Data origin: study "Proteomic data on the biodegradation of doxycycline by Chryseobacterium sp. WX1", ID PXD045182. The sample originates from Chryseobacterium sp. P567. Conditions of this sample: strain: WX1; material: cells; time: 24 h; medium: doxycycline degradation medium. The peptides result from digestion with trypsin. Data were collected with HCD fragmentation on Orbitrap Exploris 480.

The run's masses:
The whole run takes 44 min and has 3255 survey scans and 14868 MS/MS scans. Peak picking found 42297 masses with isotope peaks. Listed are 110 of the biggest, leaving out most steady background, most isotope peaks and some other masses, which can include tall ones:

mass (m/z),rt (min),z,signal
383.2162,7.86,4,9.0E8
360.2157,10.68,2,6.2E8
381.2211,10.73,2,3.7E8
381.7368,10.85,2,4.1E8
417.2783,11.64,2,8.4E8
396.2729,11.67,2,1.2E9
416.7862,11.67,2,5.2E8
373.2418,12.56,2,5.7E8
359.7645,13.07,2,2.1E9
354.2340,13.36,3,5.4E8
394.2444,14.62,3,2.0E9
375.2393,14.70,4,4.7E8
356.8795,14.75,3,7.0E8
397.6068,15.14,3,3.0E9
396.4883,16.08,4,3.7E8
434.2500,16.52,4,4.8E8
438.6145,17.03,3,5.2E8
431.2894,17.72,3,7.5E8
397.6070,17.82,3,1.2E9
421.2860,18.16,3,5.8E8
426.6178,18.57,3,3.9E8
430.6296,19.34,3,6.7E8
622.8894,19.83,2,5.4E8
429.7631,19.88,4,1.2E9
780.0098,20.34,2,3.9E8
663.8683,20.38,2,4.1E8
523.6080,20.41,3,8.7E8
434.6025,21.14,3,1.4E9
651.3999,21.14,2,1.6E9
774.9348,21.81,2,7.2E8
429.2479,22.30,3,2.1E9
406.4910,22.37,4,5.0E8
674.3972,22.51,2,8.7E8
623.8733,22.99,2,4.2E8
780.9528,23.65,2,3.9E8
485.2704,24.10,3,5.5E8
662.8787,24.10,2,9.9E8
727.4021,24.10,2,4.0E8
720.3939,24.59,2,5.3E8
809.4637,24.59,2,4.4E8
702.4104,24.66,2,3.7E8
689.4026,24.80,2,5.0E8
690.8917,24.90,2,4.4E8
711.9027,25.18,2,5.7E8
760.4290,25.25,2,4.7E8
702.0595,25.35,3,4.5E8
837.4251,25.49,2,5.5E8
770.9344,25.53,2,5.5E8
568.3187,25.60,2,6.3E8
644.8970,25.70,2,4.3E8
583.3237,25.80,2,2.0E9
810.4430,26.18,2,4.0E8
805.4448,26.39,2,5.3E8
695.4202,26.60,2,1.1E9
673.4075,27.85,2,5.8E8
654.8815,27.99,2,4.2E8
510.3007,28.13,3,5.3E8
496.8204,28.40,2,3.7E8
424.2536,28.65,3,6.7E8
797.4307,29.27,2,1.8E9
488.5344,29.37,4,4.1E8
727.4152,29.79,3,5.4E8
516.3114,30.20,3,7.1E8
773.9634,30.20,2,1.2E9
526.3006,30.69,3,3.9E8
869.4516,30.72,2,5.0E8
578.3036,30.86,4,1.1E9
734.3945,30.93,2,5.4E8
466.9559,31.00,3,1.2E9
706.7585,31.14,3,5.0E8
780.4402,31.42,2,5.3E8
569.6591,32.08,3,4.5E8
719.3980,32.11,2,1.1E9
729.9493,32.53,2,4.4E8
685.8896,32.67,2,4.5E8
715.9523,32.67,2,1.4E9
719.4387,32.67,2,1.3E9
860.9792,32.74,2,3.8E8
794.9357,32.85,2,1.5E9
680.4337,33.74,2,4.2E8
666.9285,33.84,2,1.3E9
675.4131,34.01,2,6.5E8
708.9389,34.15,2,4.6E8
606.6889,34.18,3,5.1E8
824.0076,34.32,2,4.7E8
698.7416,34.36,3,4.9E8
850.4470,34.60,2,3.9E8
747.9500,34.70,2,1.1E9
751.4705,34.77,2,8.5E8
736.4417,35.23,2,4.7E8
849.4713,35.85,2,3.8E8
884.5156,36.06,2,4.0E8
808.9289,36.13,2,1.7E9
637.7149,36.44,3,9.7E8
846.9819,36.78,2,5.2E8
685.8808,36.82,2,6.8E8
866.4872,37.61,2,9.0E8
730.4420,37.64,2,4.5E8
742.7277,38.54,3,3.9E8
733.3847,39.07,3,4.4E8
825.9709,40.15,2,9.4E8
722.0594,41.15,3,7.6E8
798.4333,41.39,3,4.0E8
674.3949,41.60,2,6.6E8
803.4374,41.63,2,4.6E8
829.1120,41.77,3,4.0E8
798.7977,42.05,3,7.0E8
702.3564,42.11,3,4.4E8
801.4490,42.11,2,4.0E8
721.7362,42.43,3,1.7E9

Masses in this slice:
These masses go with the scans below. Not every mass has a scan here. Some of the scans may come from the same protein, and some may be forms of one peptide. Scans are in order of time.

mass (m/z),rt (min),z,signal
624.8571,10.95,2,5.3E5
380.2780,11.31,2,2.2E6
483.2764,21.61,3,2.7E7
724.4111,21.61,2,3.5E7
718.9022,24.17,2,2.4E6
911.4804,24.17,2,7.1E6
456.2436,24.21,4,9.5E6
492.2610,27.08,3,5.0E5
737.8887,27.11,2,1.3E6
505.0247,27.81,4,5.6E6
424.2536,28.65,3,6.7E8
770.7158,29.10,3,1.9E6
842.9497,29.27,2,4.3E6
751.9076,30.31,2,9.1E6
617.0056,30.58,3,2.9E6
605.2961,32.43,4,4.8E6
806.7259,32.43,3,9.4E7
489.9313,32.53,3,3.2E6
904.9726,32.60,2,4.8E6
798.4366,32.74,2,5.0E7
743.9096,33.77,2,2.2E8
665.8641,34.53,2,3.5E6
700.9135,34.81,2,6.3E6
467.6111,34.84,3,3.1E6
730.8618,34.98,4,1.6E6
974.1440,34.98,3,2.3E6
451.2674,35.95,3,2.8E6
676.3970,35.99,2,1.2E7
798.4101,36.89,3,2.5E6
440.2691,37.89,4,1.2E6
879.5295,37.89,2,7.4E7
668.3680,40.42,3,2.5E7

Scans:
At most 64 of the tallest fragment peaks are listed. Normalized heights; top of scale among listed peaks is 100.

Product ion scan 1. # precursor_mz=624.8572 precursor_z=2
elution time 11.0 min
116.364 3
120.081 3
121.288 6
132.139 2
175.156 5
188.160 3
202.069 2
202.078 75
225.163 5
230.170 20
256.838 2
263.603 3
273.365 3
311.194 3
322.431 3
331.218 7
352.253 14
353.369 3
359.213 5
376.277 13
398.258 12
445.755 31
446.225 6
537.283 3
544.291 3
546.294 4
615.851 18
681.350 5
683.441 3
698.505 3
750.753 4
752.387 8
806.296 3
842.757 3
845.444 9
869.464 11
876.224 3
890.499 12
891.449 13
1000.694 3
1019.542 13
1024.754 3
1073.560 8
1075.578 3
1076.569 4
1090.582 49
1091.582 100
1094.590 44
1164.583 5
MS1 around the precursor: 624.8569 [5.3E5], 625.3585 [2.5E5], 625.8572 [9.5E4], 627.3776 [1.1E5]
Interpretation: no confident match

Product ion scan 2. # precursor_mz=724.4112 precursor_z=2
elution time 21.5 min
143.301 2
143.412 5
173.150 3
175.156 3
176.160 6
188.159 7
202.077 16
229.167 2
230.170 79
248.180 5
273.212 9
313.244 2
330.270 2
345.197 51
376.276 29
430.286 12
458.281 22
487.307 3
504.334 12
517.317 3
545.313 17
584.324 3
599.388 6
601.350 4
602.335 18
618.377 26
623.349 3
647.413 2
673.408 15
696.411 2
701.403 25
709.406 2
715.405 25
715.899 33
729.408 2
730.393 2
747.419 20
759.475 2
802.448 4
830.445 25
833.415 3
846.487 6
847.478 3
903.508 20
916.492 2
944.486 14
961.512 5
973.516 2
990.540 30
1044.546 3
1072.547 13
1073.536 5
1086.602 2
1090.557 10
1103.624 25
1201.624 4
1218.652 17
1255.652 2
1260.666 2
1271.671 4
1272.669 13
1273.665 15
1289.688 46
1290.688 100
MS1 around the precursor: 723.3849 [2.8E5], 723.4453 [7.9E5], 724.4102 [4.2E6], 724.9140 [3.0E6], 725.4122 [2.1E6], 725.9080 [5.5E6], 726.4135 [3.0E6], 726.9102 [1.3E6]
Interpretation: [+229.1629]-DLSGVENQK[+229.1629] 99%
Source protein: non-specific protein-tyrosine kinase (EU348_16755, A0A411DQV5, Chryseobacterium indologenes)
Explained peaks:
- y1, 376.28
- y2, 504.33
- y3, 618.38
- y4, 747.42
- y5, 846.49
- y6, 903.51
- y7, 990.54
- y8, 1103.62
- b1, 345.20
- b2, 458.28
- b3, 545.31
- b4, 602.34
- b5, 701.40
- b6, 830.45
- b7, 944.49
- b8, 1072.55
- y2-NH3, 487.31
- y3-NH3, 601.35
- y4-H2O, 729.41
- y4-NH3, 730.39
- y7-NH3, 973.52
- y8-NH3, 1086.60
- b4-H2O, 584.32
- a2, 430.29
- a3, 517.32
- a5, 673.41
- a6, 802.45
- a7, 916.49
- a8, 1044.55
- precursor-H2O++, 715.41
- precursor-NH3++, 715.90
- intact tag, 230.17

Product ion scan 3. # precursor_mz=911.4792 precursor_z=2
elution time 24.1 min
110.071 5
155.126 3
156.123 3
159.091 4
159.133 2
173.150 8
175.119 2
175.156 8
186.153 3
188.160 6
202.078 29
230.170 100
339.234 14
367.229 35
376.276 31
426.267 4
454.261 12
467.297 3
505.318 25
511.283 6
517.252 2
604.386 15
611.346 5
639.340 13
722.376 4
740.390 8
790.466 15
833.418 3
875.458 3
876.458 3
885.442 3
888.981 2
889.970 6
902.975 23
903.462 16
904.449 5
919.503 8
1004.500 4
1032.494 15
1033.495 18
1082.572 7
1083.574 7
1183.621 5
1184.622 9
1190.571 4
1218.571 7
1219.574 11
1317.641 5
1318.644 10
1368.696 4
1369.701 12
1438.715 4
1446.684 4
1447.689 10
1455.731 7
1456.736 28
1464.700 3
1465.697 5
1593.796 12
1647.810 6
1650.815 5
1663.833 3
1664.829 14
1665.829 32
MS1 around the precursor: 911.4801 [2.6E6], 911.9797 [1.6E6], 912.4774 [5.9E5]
Interpretation: [+229.1629]-HSGQTYEWVEK[+229.1629] 99%
Source protein: ATP-dependent Clp protease proteolytic subunit (clpP, A0A0N0ZYY9, Chryseobacterium indologenes)
Explained peaks:
- y1, 376.28
- y2, 505.32
- y3, 604.39
- y4, 790.47
- y5, 919.50
- y6, 1082.57
- y7, 1183.62
- y9, 1368.70
- y10, 1455.73
- b1, 367.23
- b2, 454.26
- b3, 511.28
- b4, 639.34
- b5, 740.39
- b7, 1032.49
- b8, 1218.57
- b9, 1317.64
- b10, 1446.68
- y10-NH3, 1438.72
- b5-H2O, 722.38
- b6-H2O, 885.44
- a1, 339.23
- a2, 426.27
- a4, 611.35
- a7, 1004.50
- a8, 1190.57
- precursor-NH3++, 902.98
- imm(H), 110.07
- imm(W), 159.09
- intact tag, 230.17
- b7 isotope, 1033.50
- y6 isotope, 1083.57

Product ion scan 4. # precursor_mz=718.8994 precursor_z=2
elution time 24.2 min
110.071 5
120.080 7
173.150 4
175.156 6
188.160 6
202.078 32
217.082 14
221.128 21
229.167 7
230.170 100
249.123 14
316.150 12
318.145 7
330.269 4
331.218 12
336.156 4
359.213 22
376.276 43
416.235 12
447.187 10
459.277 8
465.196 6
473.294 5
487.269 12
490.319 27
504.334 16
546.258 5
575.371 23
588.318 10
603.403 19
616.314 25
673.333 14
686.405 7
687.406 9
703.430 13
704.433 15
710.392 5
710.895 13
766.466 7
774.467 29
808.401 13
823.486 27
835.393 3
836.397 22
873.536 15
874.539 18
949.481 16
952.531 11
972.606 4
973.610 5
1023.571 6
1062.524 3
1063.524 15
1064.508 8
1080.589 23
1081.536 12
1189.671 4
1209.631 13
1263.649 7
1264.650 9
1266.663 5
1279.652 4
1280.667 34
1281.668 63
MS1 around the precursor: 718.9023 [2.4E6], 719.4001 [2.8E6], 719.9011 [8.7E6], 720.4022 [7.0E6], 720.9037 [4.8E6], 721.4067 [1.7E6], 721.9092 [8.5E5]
Interpretation: TFSEVVAQAQK[+229.1629] 99%
Source protein: Bifunctional aspartate kinase/homoserine dehydrogenase I (thrA, A0A411DK89, Chryseobacterium indologenes)
Explained peaks:
- y1, 376.28
- y2, 504.33
- y3, 575.37
- y4, 703.43
- y5, 774.47
- y6, 873.54
- y7, 972.61
- b2, 249.12
- b3, 336.16
- b4, 465.20
- y4-NH3, 686.41
- b3-H2O, 318.15
- b4-H2O, 447.19
- b5-H2O, 546.26
- a2, 221.13
- precursor-NH3++, 710.39
- internal-SEV, 316.15
- imm(F), 120.08
- intact tag, 230.17

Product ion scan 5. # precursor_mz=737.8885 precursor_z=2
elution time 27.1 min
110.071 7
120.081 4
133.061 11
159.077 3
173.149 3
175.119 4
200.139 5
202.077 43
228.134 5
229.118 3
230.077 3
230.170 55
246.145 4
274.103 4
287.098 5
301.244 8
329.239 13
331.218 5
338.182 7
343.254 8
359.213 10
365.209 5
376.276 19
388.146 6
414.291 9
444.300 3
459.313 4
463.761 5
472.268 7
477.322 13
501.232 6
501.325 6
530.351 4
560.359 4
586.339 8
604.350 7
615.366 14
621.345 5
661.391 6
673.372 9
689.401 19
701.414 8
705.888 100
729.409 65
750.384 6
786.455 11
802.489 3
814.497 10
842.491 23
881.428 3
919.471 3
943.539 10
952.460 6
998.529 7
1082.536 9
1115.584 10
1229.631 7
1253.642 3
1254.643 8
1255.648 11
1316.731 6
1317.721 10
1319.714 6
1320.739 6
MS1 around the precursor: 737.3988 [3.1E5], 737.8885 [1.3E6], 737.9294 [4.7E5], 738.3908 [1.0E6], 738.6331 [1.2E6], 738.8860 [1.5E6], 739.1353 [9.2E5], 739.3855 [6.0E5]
Interpretation: [+229.1629]-VYEEMAM[+15.9949]K[+229.1629] 90%
Source protein: Glucosidase (EU348_14800, A0A411DPU0, Chryseobacterium indologenes)
Explained peaks:
- y1, 376.28
- b1, 329.24
- b3, 621.35
- b4, 750.38
- b5, 881.43
- b6, 952.46
- y2-CH4SO, 459.31
- y3-CH4SO, 530.35
- y4-CH4SO, 661.39
- y6-CH4SO, 919.47
- y7-CH4SO, 1082.54
- a1, 301.24
- precursor-CH4SO++, 705.89
- intact tag, 230.17

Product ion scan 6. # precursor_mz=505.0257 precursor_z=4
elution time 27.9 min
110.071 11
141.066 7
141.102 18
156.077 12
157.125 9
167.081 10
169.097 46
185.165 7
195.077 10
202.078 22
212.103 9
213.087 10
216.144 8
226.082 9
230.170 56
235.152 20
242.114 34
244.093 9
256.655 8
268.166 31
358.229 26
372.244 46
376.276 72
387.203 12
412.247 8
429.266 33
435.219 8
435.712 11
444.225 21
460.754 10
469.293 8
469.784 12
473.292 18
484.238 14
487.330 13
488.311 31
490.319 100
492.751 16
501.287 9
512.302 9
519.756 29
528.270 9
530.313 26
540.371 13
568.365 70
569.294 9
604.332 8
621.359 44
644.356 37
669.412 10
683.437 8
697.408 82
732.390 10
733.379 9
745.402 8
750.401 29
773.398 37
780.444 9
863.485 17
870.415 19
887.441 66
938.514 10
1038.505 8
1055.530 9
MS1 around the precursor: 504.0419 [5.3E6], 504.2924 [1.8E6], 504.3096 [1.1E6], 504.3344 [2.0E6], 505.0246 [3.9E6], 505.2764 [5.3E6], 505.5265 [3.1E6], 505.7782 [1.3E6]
Interpretation: [+229.1629]-QATNENPAVIEMNK[+229.1629] 99%
Source protein: non-specific protein-tyrosine kinase (EU348_16755, A0A411DQV5, Chryseobacterium indologenes)
Explained peaks:
- y1, 376.28
- y2, 490.32
- y3, 621.36
- y4, 750.40
- y5, 863.49
- b1, 358.23
- b2, 429.27
- b3, 530.31
- b4, 644.36
- b5, 773.40
- b6, 887.44
- b8, 1055.53
- y2-NH3, 473.29
- y3-NH3, 604.33
- y4-H2O, 732.39
- y4-NH3, 733.38
- b3-H2O, 512.30
- b6-NH3, 870.42
- b8-NH3, 1038.51
- a5, 745.40
- internal-PA-CO, 141.10
- internal-PA, 169.10
- internal-NP, 212.10
- internal-NE-H2O, 226.08
- internal-NE, 244.09
- internal-PAV, 268.17
- intact tag, 230.17

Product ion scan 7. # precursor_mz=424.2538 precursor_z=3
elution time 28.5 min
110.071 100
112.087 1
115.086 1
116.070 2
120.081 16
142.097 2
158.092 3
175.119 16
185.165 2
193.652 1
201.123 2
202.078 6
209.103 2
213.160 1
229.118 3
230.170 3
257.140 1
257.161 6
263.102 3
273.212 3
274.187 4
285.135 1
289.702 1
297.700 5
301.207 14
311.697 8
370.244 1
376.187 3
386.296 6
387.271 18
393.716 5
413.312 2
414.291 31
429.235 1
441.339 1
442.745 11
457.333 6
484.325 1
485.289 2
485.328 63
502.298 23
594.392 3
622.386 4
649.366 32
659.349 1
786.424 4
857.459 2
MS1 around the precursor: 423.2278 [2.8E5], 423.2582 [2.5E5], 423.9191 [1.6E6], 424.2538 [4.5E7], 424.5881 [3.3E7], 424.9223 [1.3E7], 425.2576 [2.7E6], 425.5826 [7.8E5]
Interpretation: [+229.1629]-AIAHFDIVR 99%
Source protein: RagB/SusD family nutrient uptake outer membrane protein (EU348_04205, A0A411DJG9, Chryseobacterium indologenes)
Explained peaks:
- y1, 175.12
- y2, 274.19
- y3, 387.27
- y4, 502.30
- y5, 649.37
- y6, 786.42
- y6++, 393.72
- y7, 857.46
- y7++, 429.24
- b1, 301.21
- b2, 414.29
- b3, 485.33
- b4, 622.39
- b4++, 311.70
- b6++, 442.75
- y1-NH3, 158.09
- y2-NH3, 257.16
- y3-NH3, 370.24
- a1, 273.21
- a2, 386.30
- a3, 457.33
- a4, 594.39
- internal-IV-CO, 185.17
- internal-DI-CO, 201.12
- internal-AH, 209.10
- internal-IV, 213.16
- internal-DI, 229.12
- internal-HF-CO, 257.14
- internal-FD, 263.10
- internal-HF, 285.14
- internal-FDI, 376.19
- imm(H), 110.07
- imm(R-NH3), 112.09
- imm(F), 120.08
- intact tag, 230.17

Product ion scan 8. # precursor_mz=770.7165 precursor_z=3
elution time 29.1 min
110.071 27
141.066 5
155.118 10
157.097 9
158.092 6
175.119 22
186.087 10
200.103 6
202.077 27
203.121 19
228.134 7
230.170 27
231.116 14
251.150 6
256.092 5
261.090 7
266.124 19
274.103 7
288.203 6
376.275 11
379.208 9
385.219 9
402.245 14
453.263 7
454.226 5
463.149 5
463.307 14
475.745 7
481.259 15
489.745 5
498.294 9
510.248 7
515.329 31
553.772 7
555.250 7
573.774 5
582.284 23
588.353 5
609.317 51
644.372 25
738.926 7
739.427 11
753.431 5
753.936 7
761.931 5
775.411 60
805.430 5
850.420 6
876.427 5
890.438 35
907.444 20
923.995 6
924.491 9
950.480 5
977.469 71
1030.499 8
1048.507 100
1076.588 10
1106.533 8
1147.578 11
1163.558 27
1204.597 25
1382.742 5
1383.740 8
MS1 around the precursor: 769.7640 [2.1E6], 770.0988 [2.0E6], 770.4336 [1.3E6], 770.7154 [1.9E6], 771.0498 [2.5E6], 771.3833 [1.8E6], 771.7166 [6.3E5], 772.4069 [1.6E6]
Interpretation: VMIHQPSGGAQGVASDMEINLR 99%
Source protein: ATP-dependent Clp protease proteolytic subunit (clpP, A0A0N0ZYY9, Chryseobacterium indologenes)
Explained peaks:
- y1, 175.12
- y2, 288.20
- y3, 402.25
- y4, 515.33
- y5, 644.37
- y6, 775.41
- y7, 890.44
- y8, 977.47
- y9, 1048.51
- y10, 1147.58
- y11, 1204.60
- b2, 231.12
- b4, 481.26
- b5, 609.32
- b8, 850.42
- b9, 907.44
- b9++, 454.23
- b10++, 489.75
- b11, 1106.53
- b11++, 553.77
- b12, 1163.56
- b12++, 582.28
- y1-NH3, 158.09
- y3-NH3, 385.22
- y6-H2O++, 379.21
- y9-H2O, 1030.50
- b12-NH3++, 573.77
- a2, 203.12
- a4, 453.26
- internal-GV, 157.10
- internal-QG, 186.09
- internal-AQ, 200.10
- internal-IN, 228.13
- internal-IH, 251.15
- internal-ASD-H2O, 256.09
- internal-ME, 261.09
- internal-HQ, 266.12
- internal-ASD, 274.10
- internal-SDME, 463.15
- internal-MIHQ, 510.25
- imm(H), 110.07

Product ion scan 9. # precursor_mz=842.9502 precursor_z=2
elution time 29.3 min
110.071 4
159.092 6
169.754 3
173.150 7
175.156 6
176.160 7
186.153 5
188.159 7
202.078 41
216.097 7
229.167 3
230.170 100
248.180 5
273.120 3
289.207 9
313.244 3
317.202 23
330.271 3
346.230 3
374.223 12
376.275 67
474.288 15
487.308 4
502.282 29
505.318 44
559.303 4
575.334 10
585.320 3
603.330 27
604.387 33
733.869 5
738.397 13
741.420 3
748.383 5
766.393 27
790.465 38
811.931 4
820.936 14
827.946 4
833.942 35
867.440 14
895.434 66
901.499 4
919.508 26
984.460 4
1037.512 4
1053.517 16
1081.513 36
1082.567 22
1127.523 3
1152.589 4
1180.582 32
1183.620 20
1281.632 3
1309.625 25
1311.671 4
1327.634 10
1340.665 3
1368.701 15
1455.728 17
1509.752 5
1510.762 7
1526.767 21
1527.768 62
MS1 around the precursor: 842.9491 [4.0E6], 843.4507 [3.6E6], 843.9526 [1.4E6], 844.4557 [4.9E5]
Relative to scan 3, the neutral mass is about 137.06 Da lighter. Shared peaks include that scan's y1, y2, y3, y4, y5, y6, y7 and y9. Shifted by that mass: that scan's b2 to 317.20 (b1 here), b3 to 374.22 (b2 here), b4 to 502.28 (b3 here), b5 to 603.33 (b4 here), b7 to 895.43 (b6 here).
Interpretation: [+229.1629]-SGQTYEWVEK[+229.1629] 99%
Source protein: ATP-dependent Clp protease proteolytic subunit (clpP, A0A0N0ZYY9, Chryseobacterium indologenes)
Explained peaks:
- y1, 376.28
- y2, 505.32
- y3, 604.39
- y4, 790.47
- y5, 919.51
- y6, 1082.57
- y7, 1183.62
- y8, 1311.67
- y9, 1368.70
- b1, 317.20
- b2, 374.22
- b3, 502.28
- b4, 603.33
- b5, 766.39
- b6, 895.43
- b7, 1081.51
- b8, 1180.58
- b9, 1309.63
- y2-H2O, 487.31
- y5-H2O, 901.50
- b4-H2O, 585.32
- b5-H2O, 748.38
- a1, 289.21
- a2, 346.23
- a3, 474.29
- a4, 575.33
- a5, 738.40
- a6, 867.44
- a7, 1053.52
- a8, 1152.59
- a9, 1281.63
- precursor-H2O++, 833.94
- imm(W), 159.09
- intact tag, 230.17

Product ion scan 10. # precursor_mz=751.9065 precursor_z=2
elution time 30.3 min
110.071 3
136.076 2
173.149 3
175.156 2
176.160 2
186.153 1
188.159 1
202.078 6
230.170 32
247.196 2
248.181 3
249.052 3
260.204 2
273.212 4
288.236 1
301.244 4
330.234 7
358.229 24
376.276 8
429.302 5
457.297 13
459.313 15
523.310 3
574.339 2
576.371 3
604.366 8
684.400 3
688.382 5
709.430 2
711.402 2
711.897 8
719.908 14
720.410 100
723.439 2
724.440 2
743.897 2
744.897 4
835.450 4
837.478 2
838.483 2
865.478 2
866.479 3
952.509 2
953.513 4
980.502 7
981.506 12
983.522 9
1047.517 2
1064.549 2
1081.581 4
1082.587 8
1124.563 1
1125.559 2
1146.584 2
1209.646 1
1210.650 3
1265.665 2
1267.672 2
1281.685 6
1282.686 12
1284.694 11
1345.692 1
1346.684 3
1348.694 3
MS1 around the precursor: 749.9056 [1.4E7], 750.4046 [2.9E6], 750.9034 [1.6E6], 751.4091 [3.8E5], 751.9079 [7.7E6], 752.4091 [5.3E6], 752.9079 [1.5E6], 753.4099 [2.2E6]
Interpretation: [+229.1629]-QVFFNDM[+15.9949]K[+229.1629] 99%
Source protein: Acyl-CoA dehydrogenase (EU348_21935, A0A411DTL8, Chryseobacterium indologenes)
Explained peaks:
- y1, 376.28
- y2, 523.31
- b1, 358.23
- b2, 457.30
- b3, 604.37
- b5, 865.48
- b6, 980.50
- y2-CH4SO, 459.31
- y3-CH4SO, 574.34
- y4-CH4SO, 688.38
- y5-CH4SO, 835.45
- y7-CH4SO, 1081.58
- a1, 330.23
- a2, 429.30
- a3, 576.37
- a5, 837.48
- a6, 952.51
- precursor-CH4SO++, 719.91
- intact tag, 230.17
- a5 isotope, 838.48

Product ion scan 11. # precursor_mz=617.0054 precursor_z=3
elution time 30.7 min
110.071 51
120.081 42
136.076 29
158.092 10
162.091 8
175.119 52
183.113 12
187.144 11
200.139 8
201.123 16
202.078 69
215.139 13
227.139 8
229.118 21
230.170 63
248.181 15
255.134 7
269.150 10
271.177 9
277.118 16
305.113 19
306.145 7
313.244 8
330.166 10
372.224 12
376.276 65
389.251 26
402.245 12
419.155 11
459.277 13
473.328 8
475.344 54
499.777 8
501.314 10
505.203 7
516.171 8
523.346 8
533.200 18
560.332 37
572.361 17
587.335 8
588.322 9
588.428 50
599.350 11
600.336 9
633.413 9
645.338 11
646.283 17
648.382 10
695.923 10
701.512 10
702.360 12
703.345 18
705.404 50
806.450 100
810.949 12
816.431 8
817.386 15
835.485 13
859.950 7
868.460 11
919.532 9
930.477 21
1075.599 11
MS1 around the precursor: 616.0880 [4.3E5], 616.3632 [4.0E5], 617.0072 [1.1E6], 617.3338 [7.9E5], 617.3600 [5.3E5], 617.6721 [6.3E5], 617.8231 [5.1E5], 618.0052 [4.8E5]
Interpretation: IDDDK[+229.1629]NITGFVINR 99%
Source protein: Acyl-CoA dehydrogenase (EU348_21935, A0A411DTL8, Chryseobacterium indologenes)
Explained peaks:
- y1, 175.12
- y3, 402.25
- y4, 501.31
- y5, 648.38
- y6, 705.40
- y7, 806.45
- y8, 919.53
- y10++, 695.92
- y12++, 810.95
- y13++, 868.46
- b2, 229.12
- b5, 816.43
- b6, 930.48
- y1-NH3, 158.09
- y13-NH3++, 859.95
- a2, 201.12
- internal-TGF, 306.15
- internal-DK[+229.1629]N, 587.34
- internal-DDK[+229.1629], 588.32
- internal-DDK[+229.1629]N, 702.36
- internal-DDDK[+229.1629], 703.35
- imm(F), 120.08
- intact tag, 230.17

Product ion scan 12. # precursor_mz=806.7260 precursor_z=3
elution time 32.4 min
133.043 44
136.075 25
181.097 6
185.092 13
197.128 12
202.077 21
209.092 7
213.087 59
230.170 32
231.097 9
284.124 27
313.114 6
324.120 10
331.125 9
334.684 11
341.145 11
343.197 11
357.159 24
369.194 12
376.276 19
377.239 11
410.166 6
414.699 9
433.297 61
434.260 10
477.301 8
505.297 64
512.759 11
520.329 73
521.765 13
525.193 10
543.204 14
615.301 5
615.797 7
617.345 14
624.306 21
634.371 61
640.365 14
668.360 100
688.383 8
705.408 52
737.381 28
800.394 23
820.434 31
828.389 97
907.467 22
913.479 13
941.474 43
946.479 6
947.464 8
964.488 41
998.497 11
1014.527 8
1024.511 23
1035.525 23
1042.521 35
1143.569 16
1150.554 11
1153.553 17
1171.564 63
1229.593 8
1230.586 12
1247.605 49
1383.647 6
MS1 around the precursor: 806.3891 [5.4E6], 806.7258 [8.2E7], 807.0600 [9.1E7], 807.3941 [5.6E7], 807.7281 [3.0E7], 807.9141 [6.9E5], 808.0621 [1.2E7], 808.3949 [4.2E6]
Interpretation: [+229.1629]-FGAYC[+57.0215]LTEPDAGSDANSGK[+229.1629] 99%
Source protein: Acyl-CoA dehydrogenase (EU348_21935, A0A411DTL8, Chryseobacterium indologenes)
Explained peaks:
- y1, 376.28
- y2, 433.30
- y3, 520.33
- y4, 634.37
- y5, 705.41
- y6, 820.43
- y7, 907.47
- y8, 964.49
- y9, 1035.53
- y10, 1150.55
- y11, 1247.61
- y11++, 624.31
- b1, 377.24
- b2, 434.26
- b3, 505.30
- b4, 668.36
- b5, 828.39
- b6, 941.47
- b7, 1042.52
- b8, 1171.56
- b10, 1383.65
- y4-NH3, 617.35
- y5-NH3, 688.38
- y8-H2O, 946.48
- y8-NH3, 947.46
- y11-H2O, 1229.59
- y11-NH3, 1230.59
- y11-H2O++, 615.30
- y11-NH3++, 615.80
- b7-H2O, 1024.51
- b8-H2O, 1153.55
- a3, 477.30
- a4, 640.37
- a5, 800.39
- a6, 913.48
- a7, 1014.53
- a8, 1143.57
- internal-PD-CO, 185.09
- internal-PD, 213.09
- internal-TE, 231.10
- internal-PDA, 284.12
- internal-DAGS, 331.13
- internal-PDAG, 341.15
- internal-PDAGSD, 543.20
- imm(C(cam)), 133.04
- imm(Y), 136.08
- intact tag, 230.17

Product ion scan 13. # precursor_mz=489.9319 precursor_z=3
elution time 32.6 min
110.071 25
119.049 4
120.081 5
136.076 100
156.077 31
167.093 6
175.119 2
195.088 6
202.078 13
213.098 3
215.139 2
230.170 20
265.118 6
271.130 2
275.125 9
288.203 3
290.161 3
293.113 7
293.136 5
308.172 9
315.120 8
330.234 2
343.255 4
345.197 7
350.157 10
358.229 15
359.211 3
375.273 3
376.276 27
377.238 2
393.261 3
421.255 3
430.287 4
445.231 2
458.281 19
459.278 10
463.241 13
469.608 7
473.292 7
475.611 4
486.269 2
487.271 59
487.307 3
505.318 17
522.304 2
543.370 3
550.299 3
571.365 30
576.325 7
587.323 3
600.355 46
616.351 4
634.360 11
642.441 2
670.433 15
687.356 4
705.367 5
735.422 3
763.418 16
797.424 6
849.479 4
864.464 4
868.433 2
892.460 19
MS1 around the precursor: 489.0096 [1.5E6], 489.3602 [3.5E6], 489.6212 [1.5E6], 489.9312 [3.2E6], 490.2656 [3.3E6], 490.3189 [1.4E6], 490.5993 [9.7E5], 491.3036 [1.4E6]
Interpretation: [+229.1629]-QELYEIIGHH 99%
Source protein: ATP-dependent Clp protease proteolytic subunit (clpP, A0A0N0ZYY9, Chryseobacterium indologenes)
Explained peaks:
- y1, 156.08
- y2, 293.14
- y3, 350.16
- y4, 463.24
- y5, 576.33
- y6, 705.37
- y7, 868.43
- b1, 358.23
- b2, 487.27
- b3, 600.36
- b4, 763.42
- b5, 892.46
- y2-H2O, 275.13
- y4-H2O, 445.23
- y6-H2O, 687.36
- a1, 330.23
- a2, 459.28
- a4, 735.42
- a5, 864.46
- internal-GH-CO, 167.09
- internal-GH, 195.09
- internal-YE-CO, 265.12
- internal-YE, 293.11
- internal-IGH, 308.17
- internal-IIGH, 421.26
- imm(H), 110.07
- imm(Y), 136.08
- intact tag, 230.17

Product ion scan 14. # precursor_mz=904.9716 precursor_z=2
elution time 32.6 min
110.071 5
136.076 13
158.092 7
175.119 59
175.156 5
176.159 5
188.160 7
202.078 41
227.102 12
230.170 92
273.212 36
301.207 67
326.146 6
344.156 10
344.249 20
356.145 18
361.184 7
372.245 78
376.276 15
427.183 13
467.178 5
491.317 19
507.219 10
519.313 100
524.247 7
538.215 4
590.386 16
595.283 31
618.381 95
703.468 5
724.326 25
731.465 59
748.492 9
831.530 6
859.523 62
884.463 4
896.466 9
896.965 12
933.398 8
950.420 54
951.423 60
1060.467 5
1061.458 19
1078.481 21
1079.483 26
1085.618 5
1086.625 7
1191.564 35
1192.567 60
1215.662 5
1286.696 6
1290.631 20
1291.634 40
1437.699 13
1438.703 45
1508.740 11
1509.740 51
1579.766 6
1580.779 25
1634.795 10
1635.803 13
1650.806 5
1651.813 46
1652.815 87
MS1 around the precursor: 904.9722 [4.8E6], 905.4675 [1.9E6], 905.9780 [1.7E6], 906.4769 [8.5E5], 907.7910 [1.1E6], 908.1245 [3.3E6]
Interpretation: [+229.1629]-AAFVIQPEEAYGER 99%
Source protein: Peptidyl-prolyl cis-trans isomerase (EU348_13940, A0A411DPC2, Chryseobacterium indologenes)
Explained peaks:
- y1, 175.12
- y3, 361.18
- y4, 524.25
- y5, 595.28
- y6, 724.33
- y7++, 427.18
- y8, 950.42
- y9, 1078.48
- y10, 1191.56
- y11, 1290.63
- y12, 1437.70
- y13, 1508.74
- b1, 301.21
- b2, 372.25
- b3, 519.31
- b4, 618.38
- b5, 731.47
- b6, 859.52
- b8, 1085.62
- y1-NH3, 158.09
- y3-NH3, 344.16
- y4-NH3, 507.22
- y8-NH3, 933.40
- y9-H2O, 1060.47
- y9-NH3, 1061.46
- a1, 273.21
- a2, 344.25
- a3, 491.32
- a4, 590.39
- a5, 703.47
- a6, 831.53
- precursor-NH3++, 896.47
- internal-PE, 227.10
- internal-PEE, 356.15
- imm(Y), 136.08
- intact tag, 230.17
- precursor-NH3++ isotope, 896.97
- y8 isotope, 951.42
- y9 isotope, 1079.48
- b8 isotope, 1086.63

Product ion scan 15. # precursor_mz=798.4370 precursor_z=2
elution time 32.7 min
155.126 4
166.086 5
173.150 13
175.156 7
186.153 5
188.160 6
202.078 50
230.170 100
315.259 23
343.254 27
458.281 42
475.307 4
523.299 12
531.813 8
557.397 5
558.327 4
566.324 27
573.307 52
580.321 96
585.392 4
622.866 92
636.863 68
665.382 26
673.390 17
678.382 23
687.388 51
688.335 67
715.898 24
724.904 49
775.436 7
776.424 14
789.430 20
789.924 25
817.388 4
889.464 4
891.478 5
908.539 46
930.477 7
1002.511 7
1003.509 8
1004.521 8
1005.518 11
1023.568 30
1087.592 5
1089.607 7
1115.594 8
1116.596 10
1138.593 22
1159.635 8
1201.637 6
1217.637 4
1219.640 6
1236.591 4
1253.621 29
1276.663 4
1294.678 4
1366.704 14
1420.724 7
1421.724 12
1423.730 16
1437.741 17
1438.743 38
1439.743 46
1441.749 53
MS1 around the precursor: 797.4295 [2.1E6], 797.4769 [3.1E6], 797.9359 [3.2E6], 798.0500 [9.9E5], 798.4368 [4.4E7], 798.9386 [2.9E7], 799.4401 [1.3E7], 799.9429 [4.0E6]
Interpretation: [+229.1629]-IDDDK[+229.1629]NITGF 99%
Source protein: Acyl-CoA dehydrogenase (EU348_21935, A0A411DTL8, Chryseobacterium indologenes)
Explained peaks:
- y1, 166.09
- y6, 908.54
- y7, 1023.57
- y8, 1138.59
- y9, 1253.62
- b1, 343.25
- b2, 458.28
- b3, 573.31
- b4, 688.34
- b5++, 523.30
- b6, 1159.64
- b6++, 580.32
- b7++, 636.86
- b8++, 687.39
- b9++, 715.90
- y9-NH3, 1236.59
- b8-H2O++, 678.38
- a1, 315.26
- precursor-H2O++, 789.43
- precursor-NH3++, 789.92
- internal-K[+229.1629]NI, 585.39
- intact tag, 230.17

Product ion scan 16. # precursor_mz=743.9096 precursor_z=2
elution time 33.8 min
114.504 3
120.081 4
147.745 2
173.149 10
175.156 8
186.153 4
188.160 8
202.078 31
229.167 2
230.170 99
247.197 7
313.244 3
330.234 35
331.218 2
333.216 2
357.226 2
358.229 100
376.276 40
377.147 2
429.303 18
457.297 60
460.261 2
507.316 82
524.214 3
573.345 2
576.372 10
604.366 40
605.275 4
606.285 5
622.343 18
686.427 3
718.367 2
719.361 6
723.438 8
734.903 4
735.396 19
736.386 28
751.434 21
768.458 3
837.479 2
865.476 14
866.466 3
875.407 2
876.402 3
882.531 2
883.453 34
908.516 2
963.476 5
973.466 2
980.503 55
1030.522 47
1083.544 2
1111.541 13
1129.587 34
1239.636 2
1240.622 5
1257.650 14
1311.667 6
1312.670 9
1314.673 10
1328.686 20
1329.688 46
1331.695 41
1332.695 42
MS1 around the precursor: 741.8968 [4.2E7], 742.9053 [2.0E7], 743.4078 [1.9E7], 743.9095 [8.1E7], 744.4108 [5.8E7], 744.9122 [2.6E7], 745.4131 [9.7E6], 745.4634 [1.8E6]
Relative to scan 10, this peptide measures about 15.99 Da lighter. The peaks in common include that scan's b1, b2, b3, b5, b6 and y1. Shifted by that mass: scan 10's y2 to 507.32.
Interpretation: [+229.1629]-QVFFNDMK[+229.1629] 99%
Source protein: Acyl-CoA dehydrogenase (EU348_21935, A0A411DTL8, Chryseobacterium indologenes)
Explained peaks:
- y1, 376.28
- y2, 507.32
- y3, 622.34
- y4, 736.39
- y5, 883.45
- y6, 1030.52
- y7, 1129.59
- b1, 358.23
- b2, 457.30
- b3, 604.37
- b4, 751.43
- b5, 865.48
- b6, 980.50
- b7, 1111.54
- y4-NH3, 719.36
- b6-NH3, 963.48
- a1, 330.23
- a2, 429.30
- a3, 576.37
- a4, 723.44
- a5, 837.48
- a7, 1083.54
- precursor-H2O++, 734.90
- precursor-NH3++, 735.40
- internal-FND, 377.15
- internal-FFND, 524.21
- imm(F), 120.08
- intact tag, 230.17

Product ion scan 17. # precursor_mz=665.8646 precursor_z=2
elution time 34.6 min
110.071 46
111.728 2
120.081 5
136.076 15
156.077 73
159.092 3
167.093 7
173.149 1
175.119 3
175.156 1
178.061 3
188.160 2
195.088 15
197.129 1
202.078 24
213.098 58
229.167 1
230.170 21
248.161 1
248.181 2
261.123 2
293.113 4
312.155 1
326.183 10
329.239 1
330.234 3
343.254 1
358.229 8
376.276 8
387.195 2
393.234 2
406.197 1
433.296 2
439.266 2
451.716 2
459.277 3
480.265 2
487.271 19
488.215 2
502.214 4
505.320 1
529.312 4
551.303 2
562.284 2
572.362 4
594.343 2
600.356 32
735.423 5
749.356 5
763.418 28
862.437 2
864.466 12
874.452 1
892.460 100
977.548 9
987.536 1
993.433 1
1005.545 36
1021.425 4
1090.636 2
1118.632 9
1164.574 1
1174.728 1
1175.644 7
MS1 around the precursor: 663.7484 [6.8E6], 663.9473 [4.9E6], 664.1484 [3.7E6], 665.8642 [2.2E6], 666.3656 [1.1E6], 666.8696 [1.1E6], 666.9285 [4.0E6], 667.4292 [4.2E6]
Against scan 13, the neutral mass is about 137.06 Da lighter. Shared peaks include scan 13's b1, b2, b3, b4, b5 and y1. Moved by the same mass: scan 13's y3 to 213.10 (y2 here), y4 to 326.18 (y3 here), y5 to 439.27 (y4 here).
Interpretation: [+229.1629]-QELYEIIGH 99%
Source protein: ATP-dependent Clp protease proteolytic subunit (clpP, A0A0N0ZYY9, Chryseobacterium indologenes)
Explained peaks:
- y1, 156.08
- y2, 213.10
- y3, 326.18
- y4, 439.27
- b1, 358.23
- b2, 487.27
- b3, 600.36
- b4, 763.42
- b5, 892.46
- b6, 1005.55
- b7, 1118.63
- b8, 1175.64
- y2-H2O, 195.09
- b5-H2O, 874.45
- b6-H2O, 987.54
- a1, 330.23
- a2, 459.28
- a3, 572.36
- a4, 735.42
- a5, 864.47
- a6, 977.55
- a7, 1090.64
- internal-YE, 293.11
- internal-ELY, 406.20
- imm(H), 110.07
- imm(Y), 136.08
- intact tag, 230.17

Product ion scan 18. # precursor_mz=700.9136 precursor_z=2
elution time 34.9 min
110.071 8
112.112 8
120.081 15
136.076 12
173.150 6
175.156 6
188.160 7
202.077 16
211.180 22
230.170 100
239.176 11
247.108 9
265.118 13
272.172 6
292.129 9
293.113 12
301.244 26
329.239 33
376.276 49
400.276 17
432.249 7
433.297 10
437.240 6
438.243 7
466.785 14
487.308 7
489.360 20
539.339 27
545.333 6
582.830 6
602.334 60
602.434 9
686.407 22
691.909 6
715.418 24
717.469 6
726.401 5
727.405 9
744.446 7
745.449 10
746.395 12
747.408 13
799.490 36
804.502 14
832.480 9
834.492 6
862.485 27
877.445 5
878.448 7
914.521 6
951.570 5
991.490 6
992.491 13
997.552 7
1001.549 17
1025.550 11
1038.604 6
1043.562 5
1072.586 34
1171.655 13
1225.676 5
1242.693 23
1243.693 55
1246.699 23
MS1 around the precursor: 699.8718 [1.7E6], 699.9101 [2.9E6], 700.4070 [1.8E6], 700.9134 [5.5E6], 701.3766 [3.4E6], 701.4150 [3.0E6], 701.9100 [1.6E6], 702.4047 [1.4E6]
Interpretation: [+229.1629]-VASDLFYK[+229.1629] 99%
Source protein: TetR/AcrR family transcriptional regulator (EU348_05375, A0A411DJV6, Chryseobacterium indologenes)
Explained peaks:
- y1, 376.28
- y2, 539.34
- y3, 686.41
- y4, 799.49
- y5, 914.52
- y6, 1001.55
- y7, 1072.59
- b1, 329.24
- b2, 400.28
- b3, 487.31
- b4, 602.33
- b5, 715.42
- b6, 862.49
- b7, 1025.55
- a1, 301.24
- a6, 834.49
- a7, 997.55
- precursor-H2O++, 691.91
- imm(F), 120.08
- imm(Y), 136.08
- intact tag, 230.17

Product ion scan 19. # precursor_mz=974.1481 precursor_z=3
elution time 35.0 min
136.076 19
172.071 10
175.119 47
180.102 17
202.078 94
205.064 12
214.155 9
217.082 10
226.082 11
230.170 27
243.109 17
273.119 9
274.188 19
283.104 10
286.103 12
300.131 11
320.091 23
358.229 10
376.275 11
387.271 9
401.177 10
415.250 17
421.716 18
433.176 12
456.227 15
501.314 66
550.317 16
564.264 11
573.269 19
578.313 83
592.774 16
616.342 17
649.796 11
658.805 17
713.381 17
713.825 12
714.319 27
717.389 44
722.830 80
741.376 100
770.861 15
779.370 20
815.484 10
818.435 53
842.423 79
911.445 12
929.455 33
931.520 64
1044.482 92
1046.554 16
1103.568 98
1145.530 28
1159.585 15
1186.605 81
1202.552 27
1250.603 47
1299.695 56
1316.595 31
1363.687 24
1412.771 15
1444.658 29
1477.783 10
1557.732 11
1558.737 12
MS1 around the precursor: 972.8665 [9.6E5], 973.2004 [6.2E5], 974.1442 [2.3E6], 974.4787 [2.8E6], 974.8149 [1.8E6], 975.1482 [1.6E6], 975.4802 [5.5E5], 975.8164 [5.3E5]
Interpretation: [+229.1629]-GAGYYTSDTGNQLIM[+15.9949]GDLTTDNLVR 99%
Source protein: RagB/SusD family nutrient uptake outer membrane protein (EU348_04205, A0A411DJG9, Chryseobacterium indologenes)
Explained peaks:
- y1, 175.12
- y2, 274.19
- y3, 387.27
- y4, 501.31
- y5, 616.34
- y6, 717.39
- y7, 818.44
- y8, 931.52
- y9, 1046.55
- y10, 1103.57
- y11, 1250.60
- y12, 1363.69
- b2, 358.23
- b3, 415.25
- b4, 578.31
- b5, 741.38
- b6, 842.42
- b7, 929.46
- b8, 1044.48
- b9, 1145.53
- b10, 1202.55
- b11, 1316.60
- b12, 1444.66
- b13, 1557.73
- y11-CH4SO, 1186.61
- y12-CH4SO, 1299.70
- y13-CH4SO, 1412.77
- b7-H2O, 911.45
- a4, 550.32
- a5, 713.38
- internal-GN, 172.07
- internal-M[+15.9949]G, 205.06
- internal-DT, 217.08
- internal-NQ, 243.11
- internal-TGN, 273.12
- internal-GNQ, 300.13
- internal-M[+15.9949]GD, 320.09
- internal-TGNQ, 401.18
- internal-IM[+15.9949]GD, 433.18
- imm(Y), 136.08
- intact tag, 230.17
- b13 isotope, 1558.74

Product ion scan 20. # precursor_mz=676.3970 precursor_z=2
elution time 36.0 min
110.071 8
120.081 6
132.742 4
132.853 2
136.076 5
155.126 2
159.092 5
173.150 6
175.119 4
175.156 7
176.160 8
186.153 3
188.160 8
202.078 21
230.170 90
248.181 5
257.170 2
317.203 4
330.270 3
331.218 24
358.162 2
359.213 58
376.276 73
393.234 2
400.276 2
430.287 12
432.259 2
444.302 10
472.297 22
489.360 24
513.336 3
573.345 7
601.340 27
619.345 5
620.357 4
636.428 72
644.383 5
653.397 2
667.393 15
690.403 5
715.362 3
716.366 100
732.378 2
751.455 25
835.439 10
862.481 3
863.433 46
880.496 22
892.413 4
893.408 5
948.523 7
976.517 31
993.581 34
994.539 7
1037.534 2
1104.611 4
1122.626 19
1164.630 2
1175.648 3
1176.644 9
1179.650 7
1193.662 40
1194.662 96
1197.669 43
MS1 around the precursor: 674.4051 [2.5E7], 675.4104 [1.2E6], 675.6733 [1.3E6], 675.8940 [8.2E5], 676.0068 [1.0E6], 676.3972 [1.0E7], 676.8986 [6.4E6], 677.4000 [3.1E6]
Interpretation: [+229.1629]-EIEDFIK[+229.1629] 99%
Source protein: Nucleoside phosphorylase (SAMN05421785_10436, A0A1N7N7D7, Chryseobacterium gambrini)
Explained peaks:
- y1, 376.28
- y2, 489.36
- y3, 636.43
- y4, 751.46
- y5, 880.50
- y6, 993.58
- b1, 359.21
- b2, 472.30
- b3, 601.34
- b4, 716.37
- b5, 863.43
- b6, 976.52
- y5-H2O, 862.48
- a1, 331.22
- a2, 444.30
- a3, 573.35
- a5, 835.44
- a6, 948.52
- precursor-H2O++, 667.39
- internal-IED, 358.16
- imm(F), 120.08
- intact tag, 230.17

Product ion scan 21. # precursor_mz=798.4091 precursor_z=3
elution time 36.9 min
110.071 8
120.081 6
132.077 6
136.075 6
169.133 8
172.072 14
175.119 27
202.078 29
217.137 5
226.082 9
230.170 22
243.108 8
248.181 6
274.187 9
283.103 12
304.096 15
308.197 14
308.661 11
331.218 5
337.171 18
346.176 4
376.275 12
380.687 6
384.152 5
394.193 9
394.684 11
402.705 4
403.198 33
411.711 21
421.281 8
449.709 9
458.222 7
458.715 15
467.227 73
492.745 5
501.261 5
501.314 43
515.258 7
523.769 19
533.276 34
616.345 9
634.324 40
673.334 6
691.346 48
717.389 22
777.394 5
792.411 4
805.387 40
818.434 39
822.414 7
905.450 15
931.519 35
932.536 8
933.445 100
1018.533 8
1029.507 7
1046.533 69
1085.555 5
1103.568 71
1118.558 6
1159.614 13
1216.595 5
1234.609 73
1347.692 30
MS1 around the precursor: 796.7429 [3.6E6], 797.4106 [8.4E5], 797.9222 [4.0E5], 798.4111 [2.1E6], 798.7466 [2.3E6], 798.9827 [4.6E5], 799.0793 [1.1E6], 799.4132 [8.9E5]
Compared with scan 19, this peptide measures about 527.22 Da lighter. Recurring here: scan 19's y1, y2, y4, y5, y6, y7, y8 and y10.
Interpretation: [+229.1629]-TSDTGNQLIMGDLTTDNLVR 90%; alternatively [+229.1629]-TSDTGNQLIMDGLTTDNLVR 5%
These differ by one swap of neighbours.
Source protein: RagB/SusD family nutrient uptake outer membrane protein (EU348_04205, A0A411DJG9, Chryseobacterium indologenes)
Explained peaks (first sequence):
- y1, 175.12
- y2, 274.19
- y4, 501.31
- y5, 616.35
- y6, 717.39
- y7, 818.43
- y8, 931.52
- y10, 1103.57
- y11, 1234.61
- b1, 331.22
- b3, 533.28
- b4, 634.32
- b5, 691.35
- b6, 805.39
- b7, 933.45
- b8, 1046.53
- b9, 1159.61
- y10-H2O, 1085.56
- y11-H2O, 1216.60
- b5-H2O, 673.33
- b8-NH3, 1029.51
- a6, 777.39
- a7, 905.45
- a8, 1018.53
- precursor-H2O+++, 792.41
- internal-GN, 172.07
- internal-NQ, 243.11
- internal-MGD, 304.10
- intact tag, 230.17

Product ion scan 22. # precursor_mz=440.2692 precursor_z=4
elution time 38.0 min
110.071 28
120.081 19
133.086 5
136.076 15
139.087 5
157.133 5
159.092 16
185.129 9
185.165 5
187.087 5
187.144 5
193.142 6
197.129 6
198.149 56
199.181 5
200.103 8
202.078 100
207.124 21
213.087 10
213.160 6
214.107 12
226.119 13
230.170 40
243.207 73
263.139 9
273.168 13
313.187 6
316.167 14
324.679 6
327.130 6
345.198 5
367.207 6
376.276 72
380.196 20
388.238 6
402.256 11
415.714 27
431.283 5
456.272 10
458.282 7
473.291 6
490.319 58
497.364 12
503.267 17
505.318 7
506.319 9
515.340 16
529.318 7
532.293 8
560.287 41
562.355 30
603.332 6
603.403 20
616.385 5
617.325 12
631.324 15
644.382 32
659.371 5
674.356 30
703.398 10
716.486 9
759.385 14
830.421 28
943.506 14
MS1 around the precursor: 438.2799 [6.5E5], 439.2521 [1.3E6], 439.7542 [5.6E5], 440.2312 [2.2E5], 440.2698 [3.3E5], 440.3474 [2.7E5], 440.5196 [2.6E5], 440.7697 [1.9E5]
Interpretation: [+229.1629]-TGN[+0.9840]GAQALVLLNK[+229.1629] 98%
Source protein: RagB/SusD family nutrient uptake outer membrane protein (EU348_04205, A0A411DJG9, Chryseobacterium indologenes)
Explained peaks:
- y1, 376.28
- y2, 490.32
- y3, 603.40
- y4, 716.49
- b2, 388.24
- b3, 503.27
- b4, 560.29
- b5, 631.32
- b6, 759.39
- b7, 830.42
- b8, 943.51
- y2-NH3, 473.29
- a4, 532.29
- a5, 603.33
- internal-QAL, 313.19
- intact tag, 230.17

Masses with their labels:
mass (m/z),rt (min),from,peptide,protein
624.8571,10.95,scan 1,no label,-
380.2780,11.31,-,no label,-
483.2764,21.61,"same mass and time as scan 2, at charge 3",[+229.1629]-DLSGVENQK[+229.1629],non-specific protein-tyrosine kinase (A0A411DQV5)
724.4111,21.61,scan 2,[+229.1629]-DLSGVENQK[+229.1629],non-specific protein-tyrosine kinase (A0A411DQV5)
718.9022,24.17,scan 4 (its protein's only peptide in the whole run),TFSEVVAQAQK[+229.1629],thrA (rests on one peptide)
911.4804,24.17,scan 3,[+229.1629]-HSGQTYEWVEK[+229.1629],clpP
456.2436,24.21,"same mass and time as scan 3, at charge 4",[+229.1629]-HSGQTYEWVEK[+229.1629],clpP
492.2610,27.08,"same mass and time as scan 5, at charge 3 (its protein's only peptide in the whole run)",[+229.1629]-VYEEMAM[+15.9949]K[+229.1629],Glucosidase (A0A411DPU0) (rests on one peptide)
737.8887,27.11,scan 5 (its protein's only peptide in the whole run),[+229.1629]-VYEEMAM[+15.9949]K[+229.1629],Glucosidase (A0A411DPU0) (rests on one peptide)
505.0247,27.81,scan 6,[+229.1629]-QATNENPAVIEMNK[+229.1629],non-specific protein-tyrosine kinase (A0A411DQV5)
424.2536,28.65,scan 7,[+229.1629]-AIAHFDIVR,RagB/SusD family nutrient uptake outer membrane protein (A0A411DJG9)
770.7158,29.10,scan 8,VMIHQPSGGAQGVASDMEINLR,clpP
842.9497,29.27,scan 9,[+229.1629]-SGQTYEWVEK[+229.1629],clpP
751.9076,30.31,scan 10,[+229.1629]-QVFFNDM[+15.9949]K[+229.1629],Acyl-CoA dehydrogenase (A0A411DTL8)
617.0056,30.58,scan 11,IDDDK[+229.1629]NITGFVINR,Acyl-CoA dehydrogenase (A0A411DTL8)
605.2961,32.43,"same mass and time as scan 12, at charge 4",[+229.1629]-FGAYC[+57.0215]LTEPDAGSDANSGK[+229.1629],Acyl-CoA dehydrogenase (A0A411DTL8)
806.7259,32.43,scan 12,[+229.1629]-FGAYC[+57.0215]LTEPDAGSDANSGK[+229.1629],Acyl-CoA dehydrogenase (A0A411DTL8)
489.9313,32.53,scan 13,[+229.1629]-QELYEIIGHH,clpP
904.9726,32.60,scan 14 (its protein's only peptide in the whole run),[+229.1629]-AAFVIQPEEAYGER,Peptidyl-prolyl cis-trans isomerase (A0A411DPC2) (rests on one peptide)
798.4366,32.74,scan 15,[+229.1629]-IDDDK[+229.1629]NITGF,Acyl-CoA dehydrogenase (A0A411DTL8)
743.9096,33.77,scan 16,[+229.1629]-QVFFNDMK[+229.1629],Acyl-CoA dehydrogenase (A0A411DTL8)
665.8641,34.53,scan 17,[+229.1629]-QELYEIIGH,clpP
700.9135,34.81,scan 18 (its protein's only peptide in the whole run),[+229.1629]-VASDLFYK[+229.1629],TetR/AcrR family transcriptional regulator (A0A411DJV6) (rests on one peptide)
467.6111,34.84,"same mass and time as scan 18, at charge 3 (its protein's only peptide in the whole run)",[+229.1629]-VASDLFYK[+229.1629],TetR/AcrR family transcriptional regulator (A0A411DJV6) (rests on one peptide)
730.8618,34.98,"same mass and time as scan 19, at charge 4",[+229.1629]-GAGYYTSDTGNQLIM[+15.9949]GDLTTDNLVR,RagB/SusD family nutrient uptake outer membrane protein (A0A411DJG9)
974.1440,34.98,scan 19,[+229.1629]-GAGYYTSDTGNQLIM[+15.9949]GDLTTDNLVR,RagB/SusD family nutrient uptake outer membrane protein (A0A411DJG9)
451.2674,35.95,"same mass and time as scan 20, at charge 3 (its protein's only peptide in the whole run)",[+229.1629]-EIEDFIK[+229.1629],Nucleoside phosphorylase (A0A1N7N7D7) (rests on one peptide)
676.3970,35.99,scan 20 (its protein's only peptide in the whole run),[+229.1629]-EIEDFIK[+229.1629],Nucleoside phosphorylase (A0A1N7N7D7) (rests on one peptide)
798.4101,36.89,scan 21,[+229.1629]-TSDTGNQLIMGDLTTDNLVR,RagB/SusD family nutrient uptake outer membrane protein (A0A411DJG9)
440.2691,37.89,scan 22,[+229.1629]-TGN[+0.9840]GAQALVLLNK[+229.1629],RagB/SusD family nutrient uptake outer membrane protein (A0A411DJG9)
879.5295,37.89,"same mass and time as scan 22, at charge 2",[+229.1629]-TGN[+0.9840]GAQALVLLNK[+229.1629],RagB/SusD family nutrient uptake outer membrane protein (A0A411DJG9)
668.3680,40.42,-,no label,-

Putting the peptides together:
- Scans 2 and 6: 2 peptides of non-specific protein-tyrosine kinase (EU348_16755, A0A411DQV5, Chryseobacterium indologenes). These scans cover residues 279-287 and 372-385 of its 781 residues.
- Scans 3, 8, 9, 13 and 17: 5 peptides of ATP-dependent Clp protease proteolytic subunit (clpP, A0A0N0ZYY9, Chryseobacterium indologenes). These scans cover residues 151-172 and 179-198 of its 228 residues.
- Scans 7, 19, 21 and 22: 4 peptides of RagB/SusD family nutrient uptake outer membrane protein (EU348_04205, A0A411DJG9, Chryseobacterium indologenes). These scans cover residues 59-83, 149-157 and 377-389 of its 486 residues.
- Scans 10, 11, 12, 15 and 16: 4 peptides of Acyl-CoA dehydrogenase (EU348_21935, A0A411DTL8, Chryseobacterium indologenes). These scans cover residues 141-159, 195-208 and 235-242 of its 591 residues.